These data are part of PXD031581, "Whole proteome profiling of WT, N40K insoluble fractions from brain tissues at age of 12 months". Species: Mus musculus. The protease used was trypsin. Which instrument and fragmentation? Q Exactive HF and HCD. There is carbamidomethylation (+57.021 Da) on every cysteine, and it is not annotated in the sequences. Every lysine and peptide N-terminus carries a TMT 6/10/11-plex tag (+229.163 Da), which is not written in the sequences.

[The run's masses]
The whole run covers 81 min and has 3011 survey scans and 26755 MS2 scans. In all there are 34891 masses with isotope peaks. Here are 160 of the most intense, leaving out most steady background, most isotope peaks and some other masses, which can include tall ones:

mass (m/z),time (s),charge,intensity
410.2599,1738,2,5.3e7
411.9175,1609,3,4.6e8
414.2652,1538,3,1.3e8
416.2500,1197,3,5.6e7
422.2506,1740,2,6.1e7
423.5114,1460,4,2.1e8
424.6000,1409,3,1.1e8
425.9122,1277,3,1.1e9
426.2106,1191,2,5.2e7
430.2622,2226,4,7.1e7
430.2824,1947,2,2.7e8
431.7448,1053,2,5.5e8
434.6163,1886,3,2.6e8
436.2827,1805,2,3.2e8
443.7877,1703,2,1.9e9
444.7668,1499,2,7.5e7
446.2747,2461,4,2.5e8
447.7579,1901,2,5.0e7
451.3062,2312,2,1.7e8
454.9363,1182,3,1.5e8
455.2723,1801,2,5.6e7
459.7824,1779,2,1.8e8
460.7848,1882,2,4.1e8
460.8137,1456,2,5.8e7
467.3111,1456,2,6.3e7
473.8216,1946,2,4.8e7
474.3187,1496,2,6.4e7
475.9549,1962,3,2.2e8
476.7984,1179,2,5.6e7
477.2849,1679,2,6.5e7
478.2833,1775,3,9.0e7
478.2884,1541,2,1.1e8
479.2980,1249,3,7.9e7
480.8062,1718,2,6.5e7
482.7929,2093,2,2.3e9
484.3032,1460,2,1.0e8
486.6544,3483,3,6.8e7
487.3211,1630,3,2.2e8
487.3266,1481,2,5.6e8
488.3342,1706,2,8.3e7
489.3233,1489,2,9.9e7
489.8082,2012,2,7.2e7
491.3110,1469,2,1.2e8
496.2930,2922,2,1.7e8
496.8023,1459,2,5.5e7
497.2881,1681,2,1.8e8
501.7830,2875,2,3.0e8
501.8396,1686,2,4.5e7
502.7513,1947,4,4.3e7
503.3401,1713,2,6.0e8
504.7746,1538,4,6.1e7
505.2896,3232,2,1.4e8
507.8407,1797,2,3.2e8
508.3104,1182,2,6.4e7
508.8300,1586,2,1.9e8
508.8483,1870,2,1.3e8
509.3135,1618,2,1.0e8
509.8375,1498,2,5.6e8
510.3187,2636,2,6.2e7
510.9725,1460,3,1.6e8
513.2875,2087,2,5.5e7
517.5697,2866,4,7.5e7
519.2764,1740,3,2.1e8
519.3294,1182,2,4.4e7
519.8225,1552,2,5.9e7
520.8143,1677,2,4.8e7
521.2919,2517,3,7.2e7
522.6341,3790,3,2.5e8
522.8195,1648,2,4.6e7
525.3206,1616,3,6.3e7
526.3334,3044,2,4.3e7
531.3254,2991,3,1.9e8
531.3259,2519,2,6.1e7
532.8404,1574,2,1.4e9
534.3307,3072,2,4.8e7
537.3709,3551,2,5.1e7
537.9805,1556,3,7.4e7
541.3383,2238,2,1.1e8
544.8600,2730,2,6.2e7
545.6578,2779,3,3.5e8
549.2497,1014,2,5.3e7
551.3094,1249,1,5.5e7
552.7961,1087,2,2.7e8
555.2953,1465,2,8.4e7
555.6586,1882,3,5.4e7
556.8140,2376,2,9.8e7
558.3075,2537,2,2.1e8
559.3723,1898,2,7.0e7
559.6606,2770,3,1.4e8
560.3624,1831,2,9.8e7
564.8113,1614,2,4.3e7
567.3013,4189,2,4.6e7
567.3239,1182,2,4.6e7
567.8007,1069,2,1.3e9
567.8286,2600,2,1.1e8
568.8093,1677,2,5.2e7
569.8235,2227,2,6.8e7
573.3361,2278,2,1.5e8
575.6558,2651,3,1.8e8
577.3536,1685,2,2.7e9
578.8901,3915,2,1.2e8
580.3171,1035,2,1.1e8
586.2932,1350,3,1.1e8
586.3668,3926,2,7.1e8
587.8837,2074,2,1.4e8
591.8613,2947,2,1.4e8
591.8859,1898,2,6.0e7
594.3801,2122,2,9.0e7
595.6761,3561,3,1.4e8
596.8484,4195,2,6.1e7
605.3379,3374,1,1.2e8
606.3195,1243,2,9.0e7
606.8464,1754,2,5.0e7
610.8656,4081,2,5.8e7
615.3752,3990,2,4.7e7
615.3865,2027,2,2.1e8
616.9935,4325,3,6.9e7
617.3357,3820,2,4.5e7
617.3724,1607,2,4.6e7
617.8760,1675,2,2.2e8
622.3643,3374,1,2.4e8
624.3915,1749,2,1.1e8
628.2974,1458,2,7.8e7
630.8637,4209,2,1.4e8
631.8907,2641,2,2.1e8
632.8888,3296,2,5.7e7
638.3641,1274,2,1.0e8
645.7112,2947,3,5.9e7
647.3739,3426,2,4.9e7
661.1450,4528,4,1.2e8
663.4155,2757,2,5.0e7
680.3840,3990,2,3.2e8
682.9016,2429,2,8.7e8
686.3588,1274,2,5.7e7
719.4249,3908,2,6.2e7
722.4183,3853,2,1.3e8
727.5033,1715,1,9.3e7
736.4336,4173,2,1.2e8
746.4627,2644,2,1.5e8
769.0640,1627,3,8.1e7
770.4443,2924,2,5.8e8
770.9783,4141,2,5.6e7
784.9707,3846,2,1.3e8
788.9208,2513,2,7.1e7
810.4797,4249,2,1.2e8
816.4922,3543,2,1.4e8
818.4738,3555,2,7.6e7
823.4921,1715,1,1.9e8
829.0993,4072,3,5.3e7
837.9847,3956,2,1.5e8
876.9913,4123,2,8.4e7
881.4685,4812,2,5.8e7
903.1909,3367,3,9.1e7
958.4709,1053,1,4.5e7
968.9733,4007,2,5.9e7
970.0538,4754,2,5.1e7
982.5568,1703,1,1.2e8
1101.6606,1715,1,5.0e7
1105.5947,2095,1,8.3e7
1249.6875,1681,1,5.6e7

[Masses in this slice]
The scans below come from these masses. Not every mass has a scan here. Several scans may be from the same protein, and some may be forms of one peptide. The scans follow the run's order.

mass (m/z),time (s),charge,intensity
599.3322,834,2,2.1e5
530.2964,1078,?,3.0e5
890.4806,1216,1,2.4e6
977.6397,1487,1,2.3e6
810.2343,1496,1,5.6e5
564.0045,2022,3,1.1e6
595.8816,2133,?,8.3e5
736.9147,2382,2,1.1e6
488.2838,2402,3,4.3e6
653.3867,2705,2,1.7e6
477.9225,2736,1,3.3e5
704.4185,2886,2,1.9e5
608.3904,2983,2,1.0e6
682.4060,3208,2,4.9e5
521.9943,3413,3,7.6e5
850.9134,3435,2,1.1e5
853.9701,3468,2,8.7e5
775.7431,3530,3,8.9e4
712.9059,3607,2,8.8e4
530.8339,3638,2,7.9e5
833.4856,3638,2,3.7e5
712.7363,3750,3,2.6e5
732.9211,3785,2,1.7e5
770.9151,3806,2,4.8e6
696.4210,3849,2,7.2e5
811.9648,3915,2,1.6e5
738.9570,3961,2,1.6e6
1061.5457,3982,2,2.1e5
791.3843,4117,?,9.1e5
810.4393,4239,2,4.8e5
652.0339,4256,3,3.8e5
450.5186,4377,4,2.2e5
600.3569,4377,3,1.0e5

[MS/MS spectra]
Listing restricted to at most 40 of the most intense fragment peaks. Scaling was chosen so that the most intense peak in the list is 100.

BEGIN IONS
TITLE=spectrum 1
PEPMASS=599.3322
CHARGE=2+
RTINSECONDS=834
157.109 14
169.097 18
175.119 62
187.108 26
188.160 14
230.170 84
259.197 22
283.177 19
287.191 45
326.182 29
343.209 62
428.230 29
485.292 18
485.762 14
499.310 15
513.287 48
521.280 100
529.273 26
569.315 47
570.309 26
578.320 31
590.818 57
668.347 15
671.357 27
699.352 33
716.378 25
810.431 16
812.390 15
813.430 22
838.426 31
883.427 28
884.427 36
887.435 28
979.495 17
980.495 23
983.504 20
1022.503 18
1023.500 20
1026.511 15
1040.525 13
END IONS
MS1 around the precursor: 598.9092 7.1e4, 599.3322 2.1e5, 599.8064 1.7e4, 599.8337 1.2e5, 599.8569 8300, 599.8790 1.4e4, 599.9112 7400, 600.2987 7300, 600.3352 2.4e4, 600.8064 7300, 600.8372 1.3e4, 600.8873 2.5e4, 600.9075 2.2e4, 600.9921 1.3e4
Call: GPEGERPAR
Estimated probability: 0.99
Source protein: Small ribosomal subunit protein eS10 (Gm49804, A0A3B2W864)
Peaks accounted for:
m/z 175.119: y1
m/z 343.209: y3
m/z 499.310: y4
m/z 287.191: b1
m/z 513.287: b3
m/z 570.309: b4
m/z 699.352: b5
m/z 428.230: b6 2+
m/z 157.109: y1-H2O
m/z 326.182: y3-NH3
m/z 668.347: y6-NH3
m/z 838.426: b6-NH3
m/z 259.197: a1
m/z 485.292: a3
m/z 671.357: a5
m/z 590.818: p-NH3 2+
m/z 169.097: int PA
m/z 230.170: intact tag

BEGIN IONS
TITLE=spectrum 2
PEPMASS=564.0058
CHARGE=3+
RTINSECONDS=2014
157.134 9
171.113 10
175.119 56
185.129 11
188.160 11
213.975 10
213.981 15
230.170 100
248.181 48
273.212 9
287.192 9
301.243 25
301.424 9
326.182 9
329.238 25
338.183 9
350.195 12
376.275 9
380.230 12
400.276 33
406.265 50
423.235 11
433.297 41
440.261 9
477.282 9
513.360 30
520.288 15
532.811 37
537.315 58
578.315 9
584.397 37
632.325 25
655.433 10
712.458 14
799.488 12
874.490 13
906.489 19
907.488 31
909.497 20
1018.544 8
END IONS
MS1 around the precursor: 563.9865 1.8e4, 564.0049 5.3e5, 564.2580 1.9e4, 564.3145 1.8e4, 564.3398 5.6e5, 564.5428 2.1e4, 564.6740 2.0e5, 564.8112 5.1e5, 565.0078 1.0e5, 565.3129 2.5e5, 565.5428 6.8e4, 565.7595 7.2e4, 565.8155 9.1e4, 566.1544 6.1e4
Call: VALAAGSPTRPPPAR
Estimated probability: 0.99
Source protein: Apical junction component 1 homolog (Ajm1, A2AJA9)
Peaks accounted for:
m/z 175.119: y1
m/z 440.261: y4
m/z 537.315: y5
m/z 329.238: b1
m/z 400.276: b2
m/z 513.360: b3
m/z 584.397: b4
m/z 655.433: b5
m/z 712.458: b6
m/z 799.488: b7
m/z 326.182: y3-NH3
m/z 423.235: y4-NH3
m/z 520.288: y5-NH3
m/z 874.490: y8-NH3
m/z 1018.544: y10-NH3
m/z 301.243: a1
m/z 157.134: int AL-CO
m/z 185.129: int AL
m/z 230.170: intact tag

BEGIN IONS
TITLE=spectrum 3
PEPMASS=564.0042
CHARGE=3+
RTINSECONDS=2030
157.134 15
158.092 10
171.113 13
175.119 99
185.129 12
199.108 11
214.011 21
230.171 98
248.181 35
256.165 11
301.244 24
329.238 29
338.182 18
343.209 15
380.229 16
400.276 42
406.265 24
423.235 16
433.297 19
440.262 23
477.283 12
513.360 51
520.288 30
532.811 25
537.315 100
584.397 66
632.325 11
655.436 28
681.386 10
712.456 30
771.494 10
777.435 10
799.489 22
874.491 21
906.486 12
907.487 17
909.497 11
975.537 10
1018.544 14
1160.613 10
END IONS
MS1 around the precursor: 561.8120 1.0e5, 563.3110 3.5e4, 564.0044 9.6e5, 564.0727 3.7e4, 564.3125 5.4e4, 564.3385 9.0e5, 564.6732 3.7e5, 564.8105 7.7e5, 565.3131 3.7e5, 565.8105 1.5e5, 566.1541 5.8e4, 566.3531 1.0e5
Same precursor as scan 2 and at about the same time. Recurring here: that scan's b3, b4, b5, b6, b7, y1, y4 and y5.
Call: VALAAGSPTRPPPAR
Estimated probability: 0.99
Source protein: Apical junction component 1 homolog (Ajm1, A2AJA9)
Peaks accounted for:
m/z 175.119: y1
m/z 343.209: y3
m/z 440.262: y4
m/z 537.315: y5
m/z 681.386: y14 2+
m/z 329.238: b1
m/z 400.276: b2
m/z 513.360: b3
m/z 584.397: b4
m/z 655.436: b5
m/z 712.456: b6
m/z 799.489: b7
m/z 158.092: y1-NH3
m/z 423.235: y4-NH3
m/z 520.288: y5-NH3
m/z 777.435: y7-NH3
m/z 874.491: y8-NH3
m/z 1018.544: y10-NH3
m/z 1160.613: y12-NH3
m/z 301.244: a1
m/z 771.494: a7
m/z 157.134: int AL-CO
m/z 171.113: int PT-CO
m/z 185.129: int AL
m/z 199.108: int PT
m/z 256.165: int ALA
m/z 230.171: intact tag

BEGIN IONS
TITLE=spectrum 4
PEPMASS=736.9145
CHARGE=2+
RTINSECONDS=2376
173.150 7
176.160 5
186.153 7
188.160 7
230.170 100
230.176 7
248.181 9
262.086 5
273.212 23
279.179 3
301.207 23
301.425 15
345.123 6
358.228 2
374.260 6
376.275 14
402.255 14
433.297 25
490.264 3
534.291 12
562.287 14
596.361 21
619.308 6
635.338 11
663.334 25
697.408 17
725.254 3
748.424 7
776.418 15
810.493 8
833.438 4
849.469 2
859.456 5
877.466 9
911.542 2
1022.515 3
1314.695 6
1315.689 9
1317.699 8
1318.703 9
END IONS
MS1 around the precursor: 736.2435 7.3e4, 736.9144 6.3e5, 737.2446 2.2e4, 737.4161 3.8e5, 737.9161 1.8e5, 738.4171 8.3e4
Call: ATCTLTYGK
Estimated probability: 0.99
Source protein: Disco-interacting protein 2 homolog A (Dip2a, Q8BWT5)
Peaks accounted for:
m/z 376.275: y1
m/z 433.297: y2
m/z 596.361: y3
m/z 697.408: y4
m/z 810.493: y5
m/z 911.542: y6
m/z 301.207: b1
m/z 402.255: b2
m/z 562.287: b3
m/z 663.334: b4
m/z 776.418: b5
m/z 877.466: b6
m/z 859.456: b6-H2O
m/z 1022.515: b7-H2O
m/z 273.212: a1
m/z 374.260: a2
m/z 534.291: a3
m/z 635.338: a4
m/z 748.424: a5
m/z 849.469: a6
m/z 262.086: int TC
m/z 230.170: intact tag

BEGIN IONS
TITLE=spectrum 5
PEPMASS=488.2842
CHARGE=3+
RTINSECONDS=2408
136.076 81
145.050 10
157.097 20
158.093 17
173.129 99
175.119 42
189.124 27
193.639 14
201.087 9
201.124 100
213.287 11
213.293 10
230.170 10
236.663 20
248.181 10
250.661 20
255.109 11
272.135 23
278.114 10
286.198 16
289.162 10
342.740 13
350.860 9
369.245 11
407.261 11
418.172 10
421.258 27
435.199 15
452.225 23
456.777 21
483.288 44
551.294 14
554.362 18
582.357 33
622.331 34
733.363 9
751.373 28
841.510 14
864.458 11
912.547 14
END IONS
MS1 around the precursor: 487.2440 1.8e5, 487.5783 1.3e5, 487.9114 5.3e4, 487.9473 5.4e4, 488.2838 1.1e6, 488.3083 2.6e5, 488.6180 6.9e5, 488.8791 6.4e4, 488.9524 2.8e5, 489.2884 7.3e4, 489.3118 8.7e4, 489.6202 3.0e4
Call: RNVIEAVYNR
Estimated probability: 0.99
Source protein: Protein phosphatase 1A (Ppm1a, P49443)
Peaks accounted for:
m/z 175.119: y1
m/z 289.162: y2
m/z 452.225: y3
m/z 551.294: y4
m/z 622.331: y5
m/z 751.373: y6
m/z 864.458: y7
m/z 193.639: b1 2+
m/z 250.661: b2 2+
m/z 841.510: b5
m/z 421.258: b5 2+
m/z 912.547: b6
m/z 456.777: b6 2+
m/z 158.093: y1-NH3
m/z 272.135: y2-NH3
m/z 435.199: y3-NH3
m/z 733.363: y6-H2O
m/z 483.288: b2-NH3
m/z 582.357: b3-NH3
m/z 201.087: int EA
m/z 278.114: int YN
m/z 136.076: Y immonium
m/z 230.170: intact tag

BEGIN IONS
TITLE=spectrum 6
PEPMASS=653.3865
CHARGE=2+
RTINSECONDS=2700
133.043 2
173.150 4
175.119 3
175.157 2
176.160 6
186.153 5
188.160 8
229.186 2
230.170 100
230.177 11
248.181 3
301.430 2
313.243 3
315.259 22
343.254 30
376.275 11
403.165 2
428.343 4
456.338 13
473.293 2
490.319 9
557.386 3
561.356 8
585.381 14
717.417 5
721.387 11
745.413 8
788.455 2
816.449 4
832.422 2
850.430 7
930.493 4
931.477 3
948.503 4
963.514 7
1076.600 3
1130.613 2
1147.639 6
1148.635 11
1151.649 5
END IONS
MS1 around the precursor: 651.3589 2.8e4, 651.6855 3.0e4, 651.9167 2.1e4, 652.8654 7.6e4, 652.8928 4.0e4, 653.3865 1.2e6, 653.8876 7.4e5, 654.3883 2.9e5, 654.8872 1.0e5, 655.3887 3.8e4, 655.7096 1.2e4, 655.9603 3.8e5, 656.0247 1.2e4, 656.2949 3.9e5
Call: LLECANK
Estimated probability: 0.99
Source protein: Calcium homeostasis modulator protein 5 (Calhm5, Q8R100)
Peaks accounted for:
m/z 376.275: y1
m/z 490.319: y2
m/z 561.356: y3
m/z 721.387: y4
m/z 850.430: y5
m/z 963.514: y6
m/z 343.254: b1
m/z 456.338: b2
m/z 585.381: b3
m/z 745.413: b4
m/z 816.449: b5
m/z 930.493: b6
m/z 473.293: y2-NH3
m/z 832.422: y5-H2O
m/z 315.259: a1
m/z 428.343: a2
m/z 557.386: a3
m/z 717.417: a4
m/z 788.455: a5
m/z 403.165: int LEC
m/z 133.043: C(cam) immonium
m/z 230.170: intact tag

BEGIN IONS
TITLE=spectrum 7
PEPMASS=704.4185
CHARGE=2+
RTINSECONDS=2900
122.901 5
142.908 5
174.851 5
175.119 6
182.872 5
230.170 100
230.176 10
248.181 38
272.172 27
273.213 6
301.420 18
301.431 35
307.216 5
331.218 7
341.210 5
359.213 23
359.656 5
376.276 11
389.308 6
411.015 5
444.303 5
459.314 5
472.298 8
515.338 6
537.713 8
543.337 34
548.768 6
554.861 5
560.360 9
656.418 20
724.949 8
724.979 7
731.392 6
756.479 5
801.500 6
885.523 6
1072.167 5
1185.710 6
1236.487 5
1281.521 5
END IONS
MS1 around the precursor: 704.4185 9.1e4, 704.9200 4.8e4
Call: ELALQTM(ox)K
Estimated probability: 0.99
Source protein: ATP-dependent RNA helicase DDX54 (Ddx54, Q8K4L0)
Peaks accounted for:
m/z 376.276: y1
m/z 359.213: b1
m/z 472.298: b2
m/z 543.337: b3
m/z 656.418: b4
m/z 885.523: b6
m/z 459.314: y2-CH4SO
m/z 560.360: y3-CH4SO
m/z 801.500: y5-CH4SO
m/z 331.218: a1
m/z 444.303: a2
m/z 515.338: a3
m/z 230.170: intact tag

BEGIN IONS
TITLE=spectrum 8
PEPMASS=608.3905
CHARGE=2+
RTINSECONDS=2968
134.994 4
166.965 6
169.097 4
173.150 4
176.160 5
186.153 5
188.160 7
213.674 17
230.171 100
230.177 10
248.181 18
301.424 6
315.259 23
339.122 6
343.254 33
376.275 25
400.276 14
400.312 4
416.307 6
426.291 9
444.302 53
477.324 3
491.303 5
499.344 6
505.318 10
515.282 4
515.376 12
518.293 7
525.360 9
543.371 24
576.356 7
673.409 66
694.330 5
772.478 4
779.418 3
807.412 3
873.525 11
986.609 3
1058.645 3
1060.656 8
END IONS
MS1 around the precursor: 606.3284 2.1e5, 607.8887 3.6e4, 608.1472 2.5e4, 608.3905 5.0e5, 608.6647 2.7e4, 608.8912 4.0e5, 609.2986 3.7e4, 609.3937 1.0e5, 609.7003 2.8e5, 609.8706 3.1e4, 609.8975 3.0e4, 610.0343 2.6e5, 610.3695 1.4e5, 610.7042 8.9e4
Call: LTVPAEK
Estimated probability: 0.99
Source protein: Tektin-2 (Tekt2, Q922G7)
Peaks accounted for:
m/z 376.275: y1
m/z 505.318: y2
m/z 576.356: y3
m/z 673.409: y4
m/z 772.478: y5
m/z 873.525: y6
m/z 343.254: b1
m/z 444.302: b2
m/z 543.371: b3
m/z 426.291: b2-H2O
m/z 525.360: b3-H2O
m/z 315.259: a1
m/z 416.307: a2
m/z 515.376: a3
m/z 169.097: int PA
m/z 230.171: intact tag

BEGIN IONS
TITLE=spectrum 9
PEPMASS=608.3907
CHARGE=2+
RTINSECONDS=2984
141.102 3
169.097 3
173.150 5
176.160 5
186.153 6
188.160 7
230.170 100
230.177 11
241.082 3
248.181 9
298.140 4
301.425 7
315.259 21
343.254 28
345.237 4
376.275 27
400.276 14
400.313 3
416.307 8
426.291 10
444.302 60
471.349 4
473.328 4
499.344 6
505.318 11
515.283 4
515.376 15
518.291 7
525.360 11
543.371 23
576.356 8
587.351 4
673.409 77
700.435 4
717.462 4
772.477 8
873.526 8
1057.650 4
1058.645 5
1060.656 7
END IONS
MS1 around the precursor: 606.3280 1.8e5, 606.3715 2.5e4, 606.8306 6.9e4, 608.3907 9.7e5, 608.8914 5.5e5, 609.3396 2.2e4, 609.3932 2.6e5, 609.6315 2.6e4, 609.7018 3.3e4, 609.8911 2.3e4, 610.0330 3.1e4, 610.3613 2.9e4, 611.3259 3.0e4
The same precursor as scan 8 and at about the same time. Recurring here: that scan's b2, b3, y1, y2, y3, y4, y5 and y6.
Call: LTVPAEK
Estimated probability: 0.99
Source protein: Tektin-2 (Tekt2, Q922G7)
Peaks accounted for:
m/z 376.275: y1
m/z 505.318: y2
m/z 576.356: y3
m/z 673.409: y4
m/z 772.477: y5
m/z 873.526: y6
m/z 343.254: b1
m/z 444.302: b2
m/z 543.371: b3
m/z 426.291: b2-H2O
m/z 525.360: b3-H2O
m/z 315.259: a1
m/z 416.307: a2
m/z 515.376: a3
m/z 141.102: int PA-CO
m/z 169.097: int PA
m/z 298.140: int PAE
m/z 230.170: intact tag

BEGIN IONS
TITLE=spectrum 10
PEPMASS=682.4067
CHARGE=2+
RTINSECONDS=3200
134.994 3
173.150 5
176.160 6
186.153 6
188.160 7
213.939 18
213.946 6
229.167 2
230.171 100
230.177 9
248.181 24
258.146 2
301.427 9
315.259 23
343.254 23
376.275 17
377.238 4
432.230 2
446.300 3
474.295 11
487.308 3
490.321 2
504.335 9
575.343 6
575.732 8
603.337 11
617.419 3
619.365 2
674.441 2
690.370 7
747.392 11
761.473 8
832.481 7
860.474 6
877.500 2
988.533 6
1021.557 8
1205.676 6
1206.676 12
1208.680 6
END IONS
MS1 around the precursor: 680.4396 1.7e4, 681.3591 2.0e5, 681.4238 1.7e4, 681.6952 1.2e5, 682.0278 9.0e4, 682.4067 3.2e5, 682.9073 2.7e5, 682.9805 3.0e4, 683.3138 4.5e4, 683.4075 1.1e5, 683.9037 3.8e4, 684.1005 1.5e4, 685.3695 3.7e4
Call: IMESGLQK
Estimated probability: 0.99
Source protein: E3 ubiquitin-protein ligase MGRN1 (Mgrn1, Q9D074)
Peaks accounted for:
m/z 376.275: y1
m/z 504.335: y2
m/z 617.419: y3
m/z 674.441: y4
m/z 761.473: y5
m/z 1021.557: y7
m/z 343.254: b1
m/z 474.295: b2
m/z 603.337: b3
m/z 690.370: b4
m/z 747.392: b5
m/z 860.474: b6
m/z 988.533: b7
m/z 487.308: y2-NH3
m/z 315.259: a1
m/z 446.300: a2
m/z 575.343: a3
m/z 832.481: a6
m/z 258.146: int SGL
m/z 230.171: intact tag

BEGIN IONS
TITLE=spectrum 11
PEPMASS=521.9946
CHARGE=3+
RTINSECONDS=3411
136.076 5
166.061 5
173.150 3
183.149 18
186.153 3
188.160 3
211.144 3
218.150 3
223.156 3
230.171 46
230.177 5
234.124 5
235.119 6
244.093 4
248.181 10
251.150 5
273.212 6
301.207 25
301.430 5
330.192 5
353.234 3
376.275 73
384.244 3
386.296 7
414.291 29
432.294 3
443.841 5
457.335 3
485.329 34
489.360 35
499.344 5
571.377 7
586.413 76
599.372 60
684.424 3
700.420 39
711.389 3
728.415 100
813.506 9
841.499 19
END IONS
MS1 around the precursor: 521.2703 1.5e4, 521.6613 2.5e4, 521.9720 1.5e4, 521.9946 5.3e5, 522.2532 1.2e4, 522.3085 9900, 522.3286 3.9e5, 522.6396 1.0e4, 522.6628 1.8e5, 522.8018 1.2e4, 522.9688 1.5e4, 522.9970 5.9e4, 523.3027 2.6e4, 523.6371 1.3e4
Call: ALANELHPIK
Estimated probability: 0.99
Source protein: Apical junction component 1 homolog (Ajm1, A2AJA9)
Peaks accounted for:
m/z 376.275: y1
m/z 489.360: y2
m/z 586.413: y3
m/z 301.207: b1
m/z 414.291: b2
m/z 485.329: b3
m/z 599.372: b4
m/z 728.415: b5
m/z 841.499: b6
m/z 711.389: b5-NH3
m/z 273.212: a1
m/z 386.296: a2
m/z 457.335: a3
m/z 571.377: a4
m/z 700.420: a5
m/z 813.506: a6
m/z 183.149: int PI-CO
m/z 211.144: int PI
m/z 223.156: int LH-CO
m/z 235.119: int HP
m/z 244.093: int NE
m/z 251.150: int LH
m/z 230.171: intact tag

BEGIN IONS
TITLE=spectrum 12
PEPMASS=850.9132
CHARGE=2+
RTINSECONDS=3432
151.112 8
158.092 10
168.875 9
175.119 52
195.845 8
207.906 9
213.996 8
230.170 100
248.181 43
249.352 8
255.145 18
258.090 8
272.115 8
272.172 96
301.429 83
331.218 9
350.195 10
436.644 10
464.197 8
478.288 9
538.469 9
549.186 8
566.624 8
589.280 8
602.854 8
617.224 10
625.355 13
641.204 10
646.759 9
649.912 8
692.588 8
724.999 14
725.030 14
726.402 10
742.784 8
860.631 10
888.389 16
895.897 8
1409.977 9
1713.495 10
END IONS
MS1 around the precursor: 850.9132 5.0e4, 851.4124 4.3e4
Call: TFFTSPCTEEPR
Estimated probability: 0.99
Source protein: Palmitoyltransferase ZDHHC6 (Zdhhc6, Q9CPV7)
Peaks accounted for:
m/z 175.119: y1
m/z 272.172: y2
m/z 888.389: y7
m/z 331.218: b1
m/z 478.288: b2
m/z 625.355: b3
m/z 726.402: b4
m/z 158.092: y1-NH3
m/z 255.145: y2-NH3
m/z 617.224: int PCTEE
m/z 230.170: intact tag

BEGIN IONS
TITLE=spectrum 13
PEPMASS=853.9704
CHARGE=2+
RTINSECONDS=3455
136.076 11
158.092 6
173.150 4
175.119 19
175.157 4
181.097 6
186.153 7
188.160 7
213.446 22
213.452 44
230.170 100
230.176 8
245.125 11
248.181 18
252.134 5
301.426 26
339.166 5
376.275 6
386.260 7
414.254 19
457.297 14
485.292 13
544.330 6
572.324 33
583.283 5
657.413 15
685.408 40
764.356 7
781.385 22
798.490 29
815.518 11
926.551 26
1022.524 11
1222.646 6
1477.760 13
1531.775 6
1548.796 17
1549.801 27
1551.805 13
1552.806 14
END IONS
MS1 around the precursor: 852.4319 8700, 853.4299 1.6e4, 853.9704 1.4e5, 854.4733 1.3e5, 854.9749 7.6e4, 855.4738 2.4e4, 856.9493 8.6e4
Call: PSASLLQPTASYSR
Estimated probability: 0.99
Source protein: E3 ubiquitin-protein ligase TRIM37 (Trim37, Q6PCX9)
Peaks accounted for:
m/z 175.119: y1
m/z 583.283: y5
m/z 781.385: y7
m/z 1022.524: y9
m/z 1222.646: y11
m/z 414.254: b2
m/z 485.292: b3
m/z 572.324: b4
m/z 685.408: b5
m/z 798.490: b6
m/z 926.551: b7
m/z 158.092: y1-NH3
m/z 245.125: y2-NH3
m/z 764.356: y7-NH3
m/z 386.260: a2
m/z 457.297: a3
m/z 544.330: a4
m/z 657.413: a5
m/z 136.076: Y immonium
m/z 230.170: intact tag

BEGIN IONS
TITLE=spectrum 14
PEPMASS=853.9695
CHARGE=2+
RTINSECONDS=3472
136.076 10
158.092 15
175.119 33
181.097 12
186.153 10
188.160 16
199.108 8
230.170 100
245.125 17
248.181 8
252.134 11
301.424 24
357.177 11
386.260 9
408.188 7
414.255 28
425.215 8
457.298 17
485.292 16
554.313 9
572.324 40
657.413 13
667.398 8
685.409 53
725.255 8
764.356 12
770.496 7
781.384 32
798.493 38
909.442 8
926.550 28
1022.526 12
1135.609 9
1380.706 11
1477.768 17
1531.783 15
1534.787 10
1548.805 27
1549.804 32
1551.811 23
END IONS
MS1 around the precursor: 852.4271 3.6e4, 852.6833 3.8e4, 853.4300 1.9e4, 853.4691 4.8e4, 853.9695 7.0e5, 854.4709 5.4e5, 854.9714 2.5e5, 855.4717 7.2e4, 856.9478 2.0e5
The same precursor as scan 13 and at about the same time. Shared peaks include that scan's b3, b4, b5, b6, b7, y1, y7 and y9.
Call: PSASLLQPTASYSR
Estimated probability: 0.99
Source protein: E3 ubiquitin-protein ligase TRIM37 (Trim37, Q6PCX9)
Peaks accounted for:
m/z 175.119: y1
m/z 425.215: y3
m/z 781.384: y7
m/z 909.442: y8
m/z 1022.526: y9
m/z 1135.609: y10
m/z 1380.706: y13
m/z 414.255: b2
m/z 485.292: b3
m/z 572.324: b4
m/z 685.409: b5
m/z 798.493: b6
m/z 926.550: b7
m/z 158.092: y1-NH3
m/z 245.125: y2-NH3
m/z 408.188: y3-NH3
m/z 764.356: y7-NH3
m/z 554.313: b4-H2O
m/z 667.398: b5-H2O
m/z 386.260: a2
m/z 457.298: a3
m/z 657.413: a5
m/z 770.496: a6
m/z 181.097: int PT-H2O
m/z 199.108: int PT
m/z 357.177: int PTAS
m/z 136.076: Y immonium
m/z 230.170: intact tag

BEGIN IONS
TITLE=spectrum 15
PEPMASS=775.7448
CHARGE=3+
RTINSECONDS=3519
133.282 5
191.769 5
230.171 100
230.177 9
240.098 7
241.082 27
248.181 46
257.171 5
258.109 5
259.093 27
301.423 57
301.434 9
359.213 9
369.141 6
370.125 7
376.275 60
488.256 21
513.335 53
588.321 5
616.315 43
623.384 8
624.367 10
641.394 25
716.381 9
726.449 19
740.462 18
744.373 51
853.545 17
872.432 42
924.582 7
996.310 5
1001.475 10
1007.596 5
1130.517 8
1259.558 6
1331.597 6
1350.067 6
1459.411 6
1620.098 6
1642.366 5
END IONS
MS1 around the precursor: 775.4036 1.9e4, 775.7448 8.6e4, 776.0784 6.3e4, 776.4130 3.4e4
Call: EEQQQEEEAAALVQHK
Estimated probability: 0.99
Source protein: WD repeat-containing protein 91 (Wdr91, Q7TMQ7)
Peaks accounted for:
m/z 376.275: y1
m/z 513.335: y2
m/z 257.171: y2 2+
m/z 641.394: y3
m/z 740.462: y4
m/z 853.545: y5
m/z 924.582: y6
m/z 359.213: b1
m/z 488.256: b2
m/z 616.315: b3
m/z 744.373: b4
m/z 872.432: b5
m/z 1001.475: b6
m/z 1130.517: b7
m/z 1259.558: b8
m/z 623.384: y3-H2O
m/z 624.367: y3-NH3
m/z 588.321: a3
m/z 716.381: a4
m/z 240.098: int EQ-H2O
m/z 241.082: int EE-H2O
m/z 258.109: int EQ
m/z 259.093: int EE
m/z 230.171: intact tag

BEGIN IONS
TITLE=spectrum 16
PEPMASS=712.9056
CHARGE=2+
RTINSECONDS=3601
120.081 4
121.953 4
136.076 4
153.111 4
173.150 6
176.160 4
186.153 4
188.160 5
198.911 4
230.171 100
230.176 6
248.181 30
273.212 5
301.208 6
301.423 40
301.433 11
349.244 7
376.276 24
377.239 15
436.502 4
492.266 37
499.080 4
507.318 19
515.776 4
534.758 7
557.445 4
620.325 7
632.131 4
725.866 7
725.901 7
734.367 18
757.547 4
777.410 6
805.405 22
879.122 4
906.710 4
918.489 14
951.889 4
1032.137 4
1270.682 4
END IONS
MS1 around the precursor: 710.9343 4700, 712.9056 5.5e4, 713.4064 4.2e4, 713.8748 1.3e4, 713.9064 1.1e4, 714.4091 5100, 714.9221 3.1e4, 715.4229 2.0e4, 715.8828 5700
Call: FDQNAIMK
Estimated probability: 0.99
Source protein: m7GpppN-mRNA hydrolase (Dcp2, Q9CYC6)
Peaks accounted for:
m/z 376.276: y1
m/z 507.318: y2
m/z 377.239: b1
m/z 492.266: b2
m/z 620.325: b3
m/z 734.367: b4
m/z 805.405: b5
m/z 918.489: b6
m/z 349.244: a1
m/z 777.410: a5
m/z 120.081: F immonium
m/z 230.171: intact tag

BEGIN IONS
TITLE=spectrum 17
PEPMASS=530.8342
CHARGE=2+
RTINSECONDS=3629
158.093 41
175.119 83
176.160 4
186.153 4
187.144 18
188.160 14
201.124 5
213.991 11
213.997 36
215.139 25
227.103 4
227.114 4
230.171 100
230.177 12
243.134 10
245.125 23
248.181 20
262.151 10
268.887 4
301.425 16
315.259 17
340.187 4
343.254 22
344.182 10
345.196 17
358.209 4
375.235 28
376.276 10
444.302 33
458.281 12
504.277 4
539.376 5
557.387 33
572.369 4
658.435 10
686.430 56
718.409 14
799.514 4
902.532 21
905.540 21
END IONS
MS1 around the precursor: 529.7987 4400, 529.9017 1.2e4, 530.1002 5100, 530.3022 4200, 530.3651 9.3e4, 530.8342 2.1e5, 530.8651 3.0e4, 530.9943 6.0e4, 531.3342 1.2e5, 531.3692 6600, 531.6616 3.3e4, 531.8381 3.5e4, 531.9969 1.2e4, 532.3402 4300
Call: LTIELSR
Estimated probability: 0.99
Source protein: E3 ubiquitin-protein ligase TRIM37 (Trim37, Q6PCX9)
Peaks accounted for:
m/z 175.119: y1
m/z 262.151: y2
m/z 375.235: y3
m/z 504.277: y4
m/z 718.409: y6
m/z 343.254: b1
m/z 444.302: b2
m/z 557.387: b3
m/z 686.430: b4
m/z 799.514: b5
m/z 158.093: y1-NH3
m/z 245.125: y2-NH3
m/z 358.209: y3-NH3
m/z 539.376: b3-H2O
m/z 315.259: a1
m/z 658.435: a4
m/z 187.144: int TI-CO
m/z 201.124: int LS
m/z 215.139: int TI
m/z 243.134: int IE
m/z 344.182: int TIE
m/z 230.171: intact tag

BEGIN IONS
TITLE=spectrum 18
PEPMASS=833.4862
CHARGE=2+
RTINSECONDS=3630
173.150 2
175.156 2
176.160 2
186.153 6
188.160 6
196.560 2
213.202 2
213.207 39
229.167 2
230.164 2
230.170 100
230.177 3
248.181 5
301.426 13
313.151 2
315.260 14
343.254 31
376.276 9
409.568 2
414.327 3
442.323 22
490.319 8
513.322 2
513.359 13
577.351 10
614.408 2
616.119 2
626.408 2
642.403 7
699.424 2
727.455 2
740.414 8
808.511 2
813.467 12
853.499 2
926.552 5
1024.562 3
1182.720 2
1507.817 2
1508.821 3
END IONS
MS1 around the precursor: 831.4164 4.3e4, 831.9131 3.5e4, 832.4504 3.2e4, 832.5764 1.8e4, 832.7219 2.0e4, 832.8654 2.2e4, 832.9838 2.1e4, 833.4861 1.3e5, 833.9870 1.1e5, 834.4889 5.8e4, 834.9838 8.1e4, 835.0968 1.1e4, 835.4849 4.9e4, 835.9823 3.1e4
Call: LVAEGNLYSNK
Estimated probability: 0.99
Source protein: Spectrin beta chain, erythrocytic (Sptb, P15508)
Peaks accounted for:
m/z 376.276: y1
m/z 490.319: y2
m/z 577.351: y3
m/z 740.414: y4
m/z 853.499: y5
m/z 1024.562: y7
m/z 343.254: b1
m/z 442.323: b2
m/z 513.359: b3
m/z 642.403: b4
m/z 699.424: b5
m/z 813.467: b6
m/z 926.552: b7
m/z 315.260: a1
m/z 414.327: a2
m/z 614.408: a4
m/z 230.170: intact tag

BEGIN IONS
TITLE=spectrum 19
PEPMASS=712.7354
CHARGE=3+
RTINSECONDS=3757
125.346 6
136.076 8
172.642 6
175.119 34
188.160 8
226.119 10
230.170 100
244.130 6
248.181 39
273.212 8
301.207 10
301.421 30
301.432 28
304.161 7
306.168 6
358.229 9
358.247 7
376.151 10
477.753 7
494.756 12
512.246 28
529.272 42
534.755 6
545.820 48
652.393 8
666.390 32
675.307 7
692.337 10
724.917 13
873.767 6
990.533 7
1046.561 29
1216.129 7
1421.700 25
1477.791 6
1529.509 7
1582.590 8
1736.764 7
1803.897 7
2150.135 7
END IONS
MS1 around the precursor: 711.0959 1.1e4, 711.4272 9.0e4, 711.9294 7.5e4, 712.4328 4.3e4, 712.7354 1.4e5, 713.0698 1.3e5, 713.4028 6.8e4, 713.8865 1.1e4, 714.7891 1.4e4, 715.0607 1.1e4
Call: AGKPYDLQIYPQER
Estimated probability: 0.99
Source protein: Dipeptidyl peptidase 8 (Dpp8, Q80YA7)
Peaks accounted for:
m/z 175.119: y1
m/z 304.161: y2
m/z 529.272: y4
m/z 692.337: y5
m/z 1046.561: y8
m/z 1421.700: y11
m/z 301.207: b1
m/z 358.229: b2
m/z 358.247: b3 2+
m/z 545.820: b6 2+
m/z 666.390: b8 2+
m/z 512.246: y4-NH3
m/z 675.307: y5-NH3
m/z 273.212: a1
m/z 226.119: int PQ
m/z 376.151: int PYD
m/z 136.076: Y immonium
m/z 230.170: intact tag

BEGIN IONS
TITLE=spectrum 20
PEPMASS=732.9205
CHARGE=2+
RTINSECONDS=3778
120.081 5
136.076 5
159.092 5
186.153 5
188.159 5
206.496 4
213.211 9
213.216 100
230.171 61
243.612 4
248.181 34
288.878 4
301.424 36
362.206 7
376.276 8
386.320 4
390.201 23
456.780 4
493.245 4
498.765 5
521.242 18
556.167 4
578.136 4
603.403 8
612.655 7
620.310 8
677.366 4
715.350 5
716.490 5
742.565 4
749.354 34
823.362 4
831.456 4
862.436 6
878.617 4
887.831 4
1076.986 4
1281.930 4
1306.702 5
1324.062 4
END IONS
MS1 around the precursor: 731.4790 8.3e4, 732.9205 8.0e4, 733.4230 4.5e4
Call: CMVEIVQK
Estimated probability: 0.99
Source protein: Kelch-like protein 9 (Klhl9, Q6ZPT1) (or a close relative)
Peaks accounted for:
m/z 376.276: y1
m/z 603.403: y3
m/z 716.490: y4
m/z 390.201: b1
m/z 521.242: b2
m/z 620.310: b3
m/z 749.354: b4
m/z 862.436: b5
m/z 362.206: a1
m/z 493.245: a2
m/z 230.171: intact tag

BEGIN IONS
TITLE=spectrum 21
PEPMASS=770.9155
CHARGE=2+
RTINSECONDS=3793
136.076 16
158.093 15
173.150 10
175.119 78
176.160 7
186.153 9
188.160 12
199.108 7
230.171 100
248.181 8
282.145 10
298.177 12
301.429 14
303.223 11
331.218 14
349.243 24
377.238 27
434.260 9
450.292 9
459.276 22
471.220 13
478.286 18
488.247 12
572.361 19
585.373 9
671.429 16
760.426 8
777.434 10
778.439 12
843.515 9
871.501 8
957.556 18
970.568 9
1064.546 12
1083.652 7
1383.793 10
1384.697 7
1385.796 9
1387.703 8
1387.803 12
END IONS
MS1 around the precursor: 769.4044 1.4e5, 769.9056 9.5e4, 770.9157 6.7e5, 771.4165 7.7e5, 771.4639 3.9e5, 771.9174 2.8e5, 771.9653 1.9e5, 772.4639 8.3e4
Call: FTPTTIYPTDR
Estimated probability: 0.99
Source protein: Apical junction component 1 homolog (Ajm1, A2AJA9)
Peaks accounted for:
m/z 175.119: y1
m/z 488.247: y4
m/z 377.238: b1
m/z 478.286: b2
m/z 777.434: b5
m/z 158.093: y1-NH3
m/z 471.220: y4-NH3
m/z 349.243: a1
m/z 450.292: a2
m/z 136.076: Y immonium
m/z 230.171: intact tag

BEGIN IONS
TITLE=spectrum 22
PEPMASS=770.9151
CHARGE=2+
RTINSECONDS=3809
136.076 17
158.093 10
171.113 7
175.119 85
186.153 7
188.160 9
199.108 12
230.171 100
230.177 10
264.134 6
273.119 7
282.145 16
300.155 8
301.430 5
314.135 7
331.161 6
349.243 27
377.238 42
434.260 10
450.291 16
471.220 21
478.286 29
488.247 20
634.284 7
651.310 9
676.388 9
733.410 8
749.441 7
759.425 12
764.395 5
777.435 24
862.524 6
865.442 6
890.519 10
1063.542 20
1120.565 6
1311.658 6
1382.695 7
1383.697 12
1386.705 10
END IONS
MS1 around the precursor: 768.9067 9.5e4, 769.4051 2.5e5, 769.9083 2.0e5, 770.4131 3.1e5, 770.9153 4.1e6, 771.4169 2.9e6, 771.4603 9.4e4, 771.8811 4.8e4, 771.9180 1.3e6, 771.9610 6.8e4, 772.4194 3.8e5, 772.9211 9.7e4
The same precursor as scan 21 and at about the same time. The peaks in common include scan 21's b1, b2, b5, y1 and y4.
Call: FTPTTIYPTDR
Estimated probability: 0.99
Source protein: Apical junction component 1 homolog (Ajm1, A2AJA9)
Peaks accounted for:
m/z 175.119: y1
m/z 488.247: y4
m/z 651.310: y5
m/z 764.395: y6
m/z 865.442: y7
m/z 1063.542: y9
m/z 377.238: b1
m/z 478.286: b2
m/z 676.388: b4
m/z 777.435: b5
m/z 890.519: b6
m/z 158.093: y1-NH3
m/z 273.119: y2-NH3
m/z 471.220: y4-NH3
m/z 634.284: y5-NH3
m/z 759.425: b5-H2O
m/z 349.243: a1
m/z 450.291: a2
m/z 749.441: a5
m/z 862.524: a6
m/z 171.113: int TP-CO
m/z 199.108: int TP
m/z 282.145: int TPT-H2O
m/z 300.155: int TPT
m/z 314.135: int PTD
m/z 136.076: Y immonium
m/z 230.171: intact tag

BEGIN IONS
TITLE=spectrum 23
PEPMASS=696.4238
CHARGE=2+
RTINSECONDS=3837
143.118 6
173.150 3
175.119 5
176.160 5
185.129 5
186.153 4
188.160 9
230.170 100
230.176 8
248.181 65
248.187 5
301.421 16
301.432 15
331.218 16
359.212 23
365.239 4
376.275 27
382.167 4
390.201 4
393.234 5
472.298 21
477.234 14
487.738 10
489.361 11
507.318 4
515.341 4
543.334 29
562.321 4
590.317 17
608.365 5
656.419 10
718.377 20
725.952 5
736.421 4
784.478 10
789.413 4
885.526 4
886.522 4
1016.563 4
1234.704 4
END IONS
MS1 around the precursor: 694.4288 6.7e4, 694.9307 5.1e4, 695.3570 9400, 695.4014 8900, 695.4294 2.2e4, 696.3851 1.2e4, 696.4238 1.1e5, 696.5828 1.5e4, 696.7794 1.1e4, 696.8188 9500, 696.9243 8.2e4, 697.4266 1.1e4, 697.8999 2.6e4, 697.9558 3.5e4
Against scan 7, the neutral mass is about 15.99 Da lighter. The peaks in common include scan 7's b1, b2, b3, b4, b6 and y1.
Call: ELALQTMK
Estimated probability: 0.99
Source protein: ATP-dependent RNA helicase DDX54 (Ddx54, Q8K4L0)
Peaks accounted for:
m/z 376.275: y1
m/z 507.318: y2
m/z 608.365: y3
m/z 736.421: y4
m/z 359.212: b1
m/z 472.298: b2
m/z 543.334: b3
m/z 656.419: b4
m/z 784.478: b5
m/z 885.526: b6
m/z 1016.563: b7
m/z 331.218: a1
m/z 515.341: a3
m/z 230.170: intact tag

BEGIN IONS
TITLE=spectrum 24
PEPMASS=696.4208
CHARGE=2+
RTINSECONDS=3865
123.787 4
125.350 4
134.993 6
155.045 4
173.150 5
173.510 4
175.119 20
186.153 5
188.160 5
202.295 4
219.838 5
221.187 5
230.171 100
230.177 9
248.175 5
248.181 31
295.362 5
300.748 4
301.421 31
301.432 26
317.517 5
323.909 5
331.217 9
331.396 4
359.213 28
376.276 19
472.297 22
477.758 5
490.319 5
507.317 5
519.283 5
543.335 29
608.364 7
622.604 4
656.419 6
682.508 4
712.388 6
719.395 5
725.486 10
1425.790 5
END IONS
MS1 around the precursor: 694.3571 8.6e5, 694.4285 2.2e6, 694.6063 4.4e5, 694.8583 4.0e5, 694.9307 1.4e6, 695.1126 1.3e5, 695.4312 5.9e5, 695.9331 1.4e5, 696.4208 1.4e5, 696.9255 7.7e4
Same precursor as scan 23 and at about the same time. Recurring here: that scan's b1, b2, b3, b4, y1, y2 and y3.
Call: ELALQTMK
Estimated probability: 0.99
Source protein: ATP-dependent RNA helicase DDX54 (Ddx54, Q8K4L0)
Peaks accounted for:
m/z 376.276: y1
m/z 507.317: y2
m/z 608.364: y3
m/z 359.213: b1
m/z 472.297: b2
m/z 543.335: b3
m/z 656.419: b4
m/z 719.395: y4-NH3
m/z 331.217: a1
m/z 230.171: intact tag

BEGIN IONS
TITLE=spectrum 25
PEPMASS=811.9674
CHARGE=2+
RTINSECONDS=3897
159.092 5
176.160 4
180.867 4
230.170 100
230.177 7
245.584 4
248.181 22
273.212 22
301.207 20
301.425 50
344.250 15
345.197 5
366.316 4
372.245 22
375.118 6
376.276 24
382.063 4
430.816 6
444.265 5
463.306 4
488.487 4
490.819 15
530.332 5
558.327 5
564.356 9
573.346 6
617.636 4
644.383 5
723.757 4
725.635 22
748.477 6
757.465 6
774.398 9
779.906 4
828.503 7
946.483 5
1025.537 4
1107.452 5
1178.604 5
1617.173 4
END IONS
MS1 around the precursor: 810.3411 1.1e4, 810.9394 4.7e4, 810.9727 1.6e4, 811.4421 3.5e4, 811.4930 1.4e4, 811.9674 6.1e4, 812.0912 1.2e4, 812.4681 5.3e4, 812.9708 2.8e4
Call: AAWTDTALTSK
Estimated probability: 0.99
Source protein: PR domain zinc finger protein 2 (Prdm2, A2A7B5)
Peaks accounted for:
m/z 376.276: y1
m/z 463.306: y2
m/z 564.356: y3
m/z 748.477: y5
m/z 301.207: b1
m/z 372.245: b2
m/z 558.327: b3
m/z 774.398: b5
m/z 946.483: b7
m/z 273.212: a1
m/z 344.250: a2
m/z 530.332: a3
m/z 159.092: W immonium
m/z 230.170: intact tag

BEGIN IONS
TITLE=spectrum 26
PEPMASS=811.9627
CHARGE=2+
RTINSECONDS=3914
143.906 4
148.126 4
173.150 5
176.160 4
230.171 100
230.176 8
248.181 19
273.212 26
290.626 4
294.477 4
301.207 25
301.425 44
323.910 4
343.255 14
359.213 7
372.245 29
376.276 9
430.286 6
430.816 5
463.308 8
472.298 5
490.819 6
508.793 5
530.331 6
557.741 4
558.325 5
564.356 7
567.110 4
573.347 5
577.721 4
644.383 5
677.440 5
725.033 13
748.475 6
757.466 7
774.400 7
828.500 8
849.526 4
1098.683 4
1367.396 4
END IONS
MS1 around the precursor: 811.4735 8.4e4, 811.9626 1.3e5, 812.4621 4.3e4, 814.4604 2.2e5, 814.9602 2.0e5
The same precursor as scan 25 and at about the same time. Shared peaks include that scan's b1, b2, b3, b5, y1, y2, y3 and y5.
Call: AAWTDTALTSK
Estimated probability: 0.99
Source protein: PR domain zinc finger protein 2 (Prdm2, A2A7B5)
Peaks accounted for:
m/z 376.276: y1
m/z 463.308: y2
m/z 564.356: y3
m/z 677.440: y4
m/z 748.475: y5
m/z 849.526: y6
m/z 301.207: b1
m/z 372.245: b2
m/z 558.325: b3
m/z 774.400: b5
m/z 273.212: a1
m/z 530.331: a3
m/z 230.171: intact tag

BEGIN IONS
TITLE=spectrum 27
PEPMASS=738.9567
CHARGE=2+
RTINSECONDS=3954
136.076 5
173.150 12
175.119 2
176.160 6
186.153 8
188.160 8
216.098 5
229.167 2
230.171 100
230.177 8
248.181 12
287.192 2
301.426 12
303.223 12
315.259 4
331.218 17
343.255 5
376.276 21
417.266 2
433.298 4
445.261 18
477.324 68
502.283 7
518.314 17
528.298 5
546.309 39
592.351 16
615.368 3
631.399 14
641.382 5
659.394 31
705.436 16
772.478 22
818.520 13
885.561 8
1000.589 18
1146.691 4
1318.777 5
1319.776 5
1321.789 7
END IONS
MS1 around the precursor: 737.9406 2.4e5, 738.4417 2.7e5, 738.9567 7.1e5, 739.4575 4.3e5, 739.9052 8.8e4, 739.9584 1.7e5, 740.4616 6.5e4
Call: TNTLLLDTK
Estimated probability: 0.99
Source protein: Tektin-2 (Tekt2, Q922G7)
Peaks accounted for:
m/z 376.276: y1
m/z 477.324: y2
m/z 592.351: y3
m/z 705.436: y4
m/z 818.520: y5
m/z 1146.691: y8
m/z 331.218: b1
m/z 445.261: b2
m/z 546.309: b3
m/z 659.394: b4
m/z 772.478: b5
m/z 885.561: b6
m/z 1000.589: b7
m/z 528.298: b3-H2O
m/z 641.382: b4-H2O
m/z 303.223: a1
m/z 417.266: a2
m/z 518.314: a3
m/z 631.399: a4
m/z 216.098: int NT
m/z 230.171: intact tag

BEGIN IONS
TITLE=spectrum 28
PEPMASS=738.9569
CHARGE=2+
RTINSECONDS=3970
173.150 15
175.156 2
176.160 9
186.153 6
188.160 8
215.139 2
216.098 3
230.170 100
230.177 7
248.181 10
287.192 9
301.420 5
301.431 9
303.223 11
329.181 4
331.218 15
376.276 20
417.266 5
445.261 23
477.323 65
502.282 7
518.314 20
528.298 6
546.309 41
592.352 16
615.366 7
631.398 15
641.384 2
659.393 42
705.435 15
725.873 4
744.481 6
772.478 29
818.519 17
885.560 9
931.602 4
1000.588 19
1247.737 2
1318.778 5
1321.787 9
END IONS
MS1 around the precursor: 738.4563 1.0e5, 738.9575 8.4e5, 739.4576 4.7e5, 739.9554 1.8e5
The same precursor as scan 27 and at about the same time. Shared peaks include that scan's b5, b6, b7, y1, y2, y3, y4 and y5.
Call: TNTLLLDTK
Estimated probability: 0.99
Source protein: Tektin-2 (Tekt2, Q922G7)
Peaks accounted for:
m/z 376.276: y1
m/z 477.323: y2
m/z 592.352: y3
m/z 705.435: y4
m/z 818.519: y5
m/z 931.602: y6
m/z 331.218: b1
m/z 445.261: b2
m/z 546.309: b3
m/z 659.393: b4
m/z 772.478: b5
m/z 885.560: b6
m/z 1000.588: b7
m/z 528.298: b3-H2O
m/z 641.384: b4-H2O
m/z 303.223: a1
m/z 417.266: a2
m/z 518.314: a3
m/z 631.398: a4
m/z 744.481: a5
m/z 215.139: int TL
m/z 216.098: int NT
m/z 329.181: int NTL
m/z 230.170: intact tag

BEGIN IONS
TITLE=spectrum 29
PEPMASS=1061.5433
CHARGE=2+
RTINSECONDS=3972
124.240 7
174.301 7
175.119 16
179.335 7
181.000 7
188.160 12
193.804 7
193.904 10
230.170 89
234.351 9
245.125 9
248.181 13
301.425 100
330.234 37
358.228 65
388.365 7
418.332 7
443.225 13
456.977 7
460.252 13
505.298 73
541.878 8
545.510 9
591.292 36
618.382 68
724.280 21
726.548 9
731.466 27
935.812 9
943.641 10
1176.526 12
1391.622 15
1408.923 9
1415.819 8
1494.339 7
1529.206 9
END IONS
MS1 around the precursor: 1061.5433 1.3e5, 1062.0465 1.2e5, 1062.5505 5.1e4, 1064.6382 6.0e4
Call: QFIISQGPNTSEMPTSR
Estimated probability: 0.99
Source protein: Melanoma-associated antigen E1 (Magee1, Q6PCZ4)
Peaks accounted for:
m/z 175.119: y1
m/z 460.252: y4
m/z 591.292: y5
m/z 1176.526: y11
m/z 1391.622: y13
m/z 358.228: b1
m/z 505.298: b2
m/z 618.382: b3
m/z 731.466: b4
m/z 245.125: y2-NH3
m/z 443.225: y4-NH3
m/z 330.234: a1
m/z 230.170: intact tag

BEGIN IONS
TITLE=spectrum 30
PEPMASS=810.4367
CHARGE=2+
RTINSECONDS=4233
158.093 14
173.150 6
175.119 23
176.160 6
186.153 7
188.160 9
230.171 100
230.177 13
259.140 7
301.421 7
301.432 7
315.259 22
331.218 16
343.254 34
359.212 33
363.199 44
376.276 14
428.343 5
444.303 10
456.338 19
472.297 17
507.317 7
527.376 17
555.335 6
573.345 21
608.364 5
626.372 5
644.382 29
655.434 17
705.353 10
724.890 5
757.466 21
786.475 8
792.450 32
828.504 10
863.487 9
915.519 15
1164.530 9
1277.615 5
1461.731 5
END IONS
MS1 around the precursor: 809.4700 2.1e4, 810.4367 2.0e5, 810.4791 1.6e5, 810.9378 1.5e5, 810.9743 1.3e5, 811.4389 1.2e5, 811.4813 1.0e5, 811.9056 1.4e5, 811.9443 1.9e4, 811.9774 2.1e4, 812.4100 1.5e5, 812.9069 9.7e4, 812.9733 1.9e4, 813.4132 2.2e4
Call: LLAQMEINDSTR
Estimated probability: 0.99
Source protein: Neurobeachin (Nbea, Q9EPN1)
Peaks accounted for:
m/z 175.119: y1
m/z 363.199: y3
m/z 705.353: y6
m/z 1164.530: y10
m/z 1277.615: y11
m/z 343.254: b1
m/z 456.338: b2
m/z 527.376: b3
m/z 655.434: b4
m/z 786.475: b5
m/z 915.519: b6
m/z 158.093: y1-NH3
m/z 259.140: y2-NH3
m/z 315.259: a1
m/z 428.343: a2
m/z 230.171: intact tag
Another precursor seems to contribute: EITALAPSTMK (2+), giving y1 376.276, b2 472.297, y2 507.317, b3 573.345, y3 608.364, b4 644.382, b5 757.466, y5 792.450, b6 828.504, y6 863.487

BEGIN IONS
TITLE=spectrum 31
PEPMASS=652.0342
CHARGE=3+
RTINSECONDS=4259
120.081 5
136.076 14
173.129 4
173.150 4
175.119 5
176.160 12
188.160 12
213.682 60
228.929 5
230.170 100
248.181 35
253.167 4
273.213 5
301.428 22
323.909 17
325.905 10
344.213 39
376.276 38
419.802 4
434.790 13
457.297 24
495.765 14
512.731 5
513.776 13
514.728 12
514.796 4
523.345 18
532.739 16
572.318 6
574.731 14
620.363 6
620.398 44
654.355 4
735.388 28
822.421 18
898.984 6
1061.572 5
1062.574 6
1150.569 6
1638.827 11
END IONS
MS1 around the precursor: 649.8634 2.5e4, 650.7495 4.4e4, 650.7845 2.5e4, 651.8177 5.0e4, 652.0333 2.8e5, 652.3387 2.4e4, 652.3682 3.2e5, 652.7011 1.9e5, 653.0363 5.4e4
Call: NLYDSIRNEPFK
Estimated probability: 0.99
Source protein: Cytohesin-2 (Cyth2, P63034)
Peaks accounted for:
m/z 376.276: y1
m/z 523.345: y2
m/z 620.398: y3
m/z 344.213: b1
m/z 457.297: b2
m/z 620.363: b3
m/z 735.388: b4
m/z 822.421: b5
m/z 120.081: F immonium
m/z 136.076: Y immonium
m/z 230.170: intact tag

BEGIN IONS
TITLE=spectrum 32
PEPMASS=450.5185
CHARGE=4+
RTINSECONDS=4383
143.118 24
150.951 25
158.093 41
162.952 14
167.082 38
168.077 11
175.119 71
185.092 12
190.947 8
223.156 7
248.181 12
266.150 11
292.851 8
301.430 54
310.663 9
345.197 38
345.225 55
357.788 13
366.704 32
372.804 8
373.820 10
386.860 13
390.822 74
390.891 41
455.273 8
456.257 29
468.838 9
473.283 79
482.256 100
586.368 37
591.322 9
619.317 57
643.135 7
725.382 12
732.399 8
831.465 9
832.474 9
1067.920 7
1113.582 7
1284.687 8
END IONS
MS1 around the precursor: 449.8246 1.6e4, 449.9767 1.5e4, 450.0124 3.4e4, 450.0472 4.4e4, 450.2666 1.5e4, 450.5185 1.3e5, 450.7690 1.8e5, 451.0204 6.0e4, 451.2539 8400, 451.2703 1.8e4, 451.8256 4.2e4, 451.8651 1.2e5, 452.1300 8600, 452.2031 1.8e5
Call: DHHLVVPSVLQGLR
Estimated probability: 0.99
Source protein: MMS19 nucleotide excision repair protein homolog (Mms19, Q9D071)
Peaks accounted for:
m/z 175.119: y1
m/z 345.225: y3
m/z 473.283: y4
m/z 586.368: y5
m/z 345.197: b1
m/z 482.256: b2
m/z 619.317: b3
m/z 732.399: b4
m/z 366.704: b4 2+
m/z 831.465: b5
m/z 158.093: y1-NH3
m/z 455.273: y4-H2O
m/z 456.257: y4-NH3
m/z 591.322: a3
m/z 167.082: int PS-H2O
m/z 185.092: int PS
m/z 832.474: b5 M+1

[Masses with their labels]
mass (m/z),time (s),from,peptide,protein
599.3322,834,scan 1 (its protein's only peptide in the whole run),GPEGERPAR,Small ribosomal subunit protein eS10 (A0A3B2W864) (rests on one peptide)
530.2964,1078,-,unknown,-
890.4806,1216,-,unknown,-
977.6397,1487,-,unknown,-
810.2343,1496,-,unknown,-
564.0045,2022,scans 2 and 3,VALAAGSPTRPPPAR,Ajm1
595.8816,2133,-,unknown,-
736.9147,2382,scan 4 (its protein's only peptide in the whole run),ATCTLTYGK,Dip2a (rests on one peptide)
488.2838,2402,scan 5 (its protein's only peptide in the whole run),RNVIEAVYNR,Ppm1a (rests on one peptide)
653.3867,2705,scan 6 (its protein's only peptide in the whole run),LLECANK,Calhm5 (rests on one peptide)
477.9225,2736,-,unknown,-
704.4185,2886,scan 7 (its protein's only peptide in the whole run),ELALQTM(ox)K,Ddx54 (rests on one peptide)
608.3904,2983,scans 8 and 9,LTVPAEK,Tekt2
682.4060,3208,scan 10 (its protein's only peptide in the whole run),IMESGLQK,Mgrn1 (rests on one peptide)
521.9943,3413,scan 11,ALANELHPIK,Ajm1
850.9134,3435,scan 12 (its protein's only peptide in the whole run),TFFTSPCTEEPR,Zdhhc6 (rests on one peptide)
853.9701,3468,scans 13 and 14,PSASLLQPTASYSR,Trim37
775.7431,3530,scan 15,EEQQQEEEAAALVQHK,Wdr91
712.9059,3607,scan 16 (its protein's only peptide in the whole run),FDQNAIMK,Dcp2 (rests on one peptide)
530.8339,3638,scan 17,LTIELSR,Trim37
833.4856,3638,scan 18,LVAEGNLYSNK,Sptb
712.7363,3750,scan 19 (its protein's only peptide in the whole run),AGKPYDLQIYPQER,Dpp8 (rests on one peptide)
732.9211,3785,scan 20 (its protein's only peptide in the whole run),CMVEIVQK,Klhl9 (or a close relative) (rests on one peptide)
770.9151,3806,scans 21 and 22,FTPTTIYPTDR,Ajm1
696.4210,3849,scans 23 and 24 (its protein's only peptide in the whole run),ELALQTMK,Ddx54 (rests on one peptide)
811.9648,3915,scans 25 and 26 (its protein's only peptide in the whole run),AAWTDTALTSK,Prdm2 (rests on one peptide)
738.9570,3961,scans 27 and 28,TNTLLLDTK,Tekt2
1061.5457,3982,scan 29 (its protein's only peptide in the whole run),QFIISQGPNTSEMPTSR,Magee1 (rests on one peptide)
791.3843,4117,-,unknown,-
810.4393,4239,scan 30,LLAQMEINDSTR,Nbea
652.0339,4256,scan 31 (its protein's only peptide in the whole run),NLYDSIRNEPFK,Cyth2 (rests on one peptide)
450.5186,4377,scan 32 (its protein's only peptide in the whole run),DHHLVVPSVLQGLR,Mms19 (rests on one peptide)
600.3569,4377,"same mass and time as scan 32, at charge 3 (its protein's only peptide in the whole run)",DHHLVVPSVLQGLR,Mms19 (rests on one peptide)

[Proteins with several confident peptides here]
- Scans 2, 3, 11, 21 and 22: 3 peptides of Apical junction component 1 homolog (Ajm1, A2AJA9). These scans cover residues 141-150, 848-862 and 932-942 of its 974 residues.
- Scans 8, 9, 27 and 28: 2 peptides of Tektin-2 (Tekt2, Q922G7). These scans cover residues 381-389 and 397-403 of its 430 residues.
- Scans 13, 14 and 17: 2 peptides of E3 ubiquitin-protein ligase TRIM37 (Trim37, Q6PCX9). These scans cover residues 440-446 and 642-655 of its 961 residues.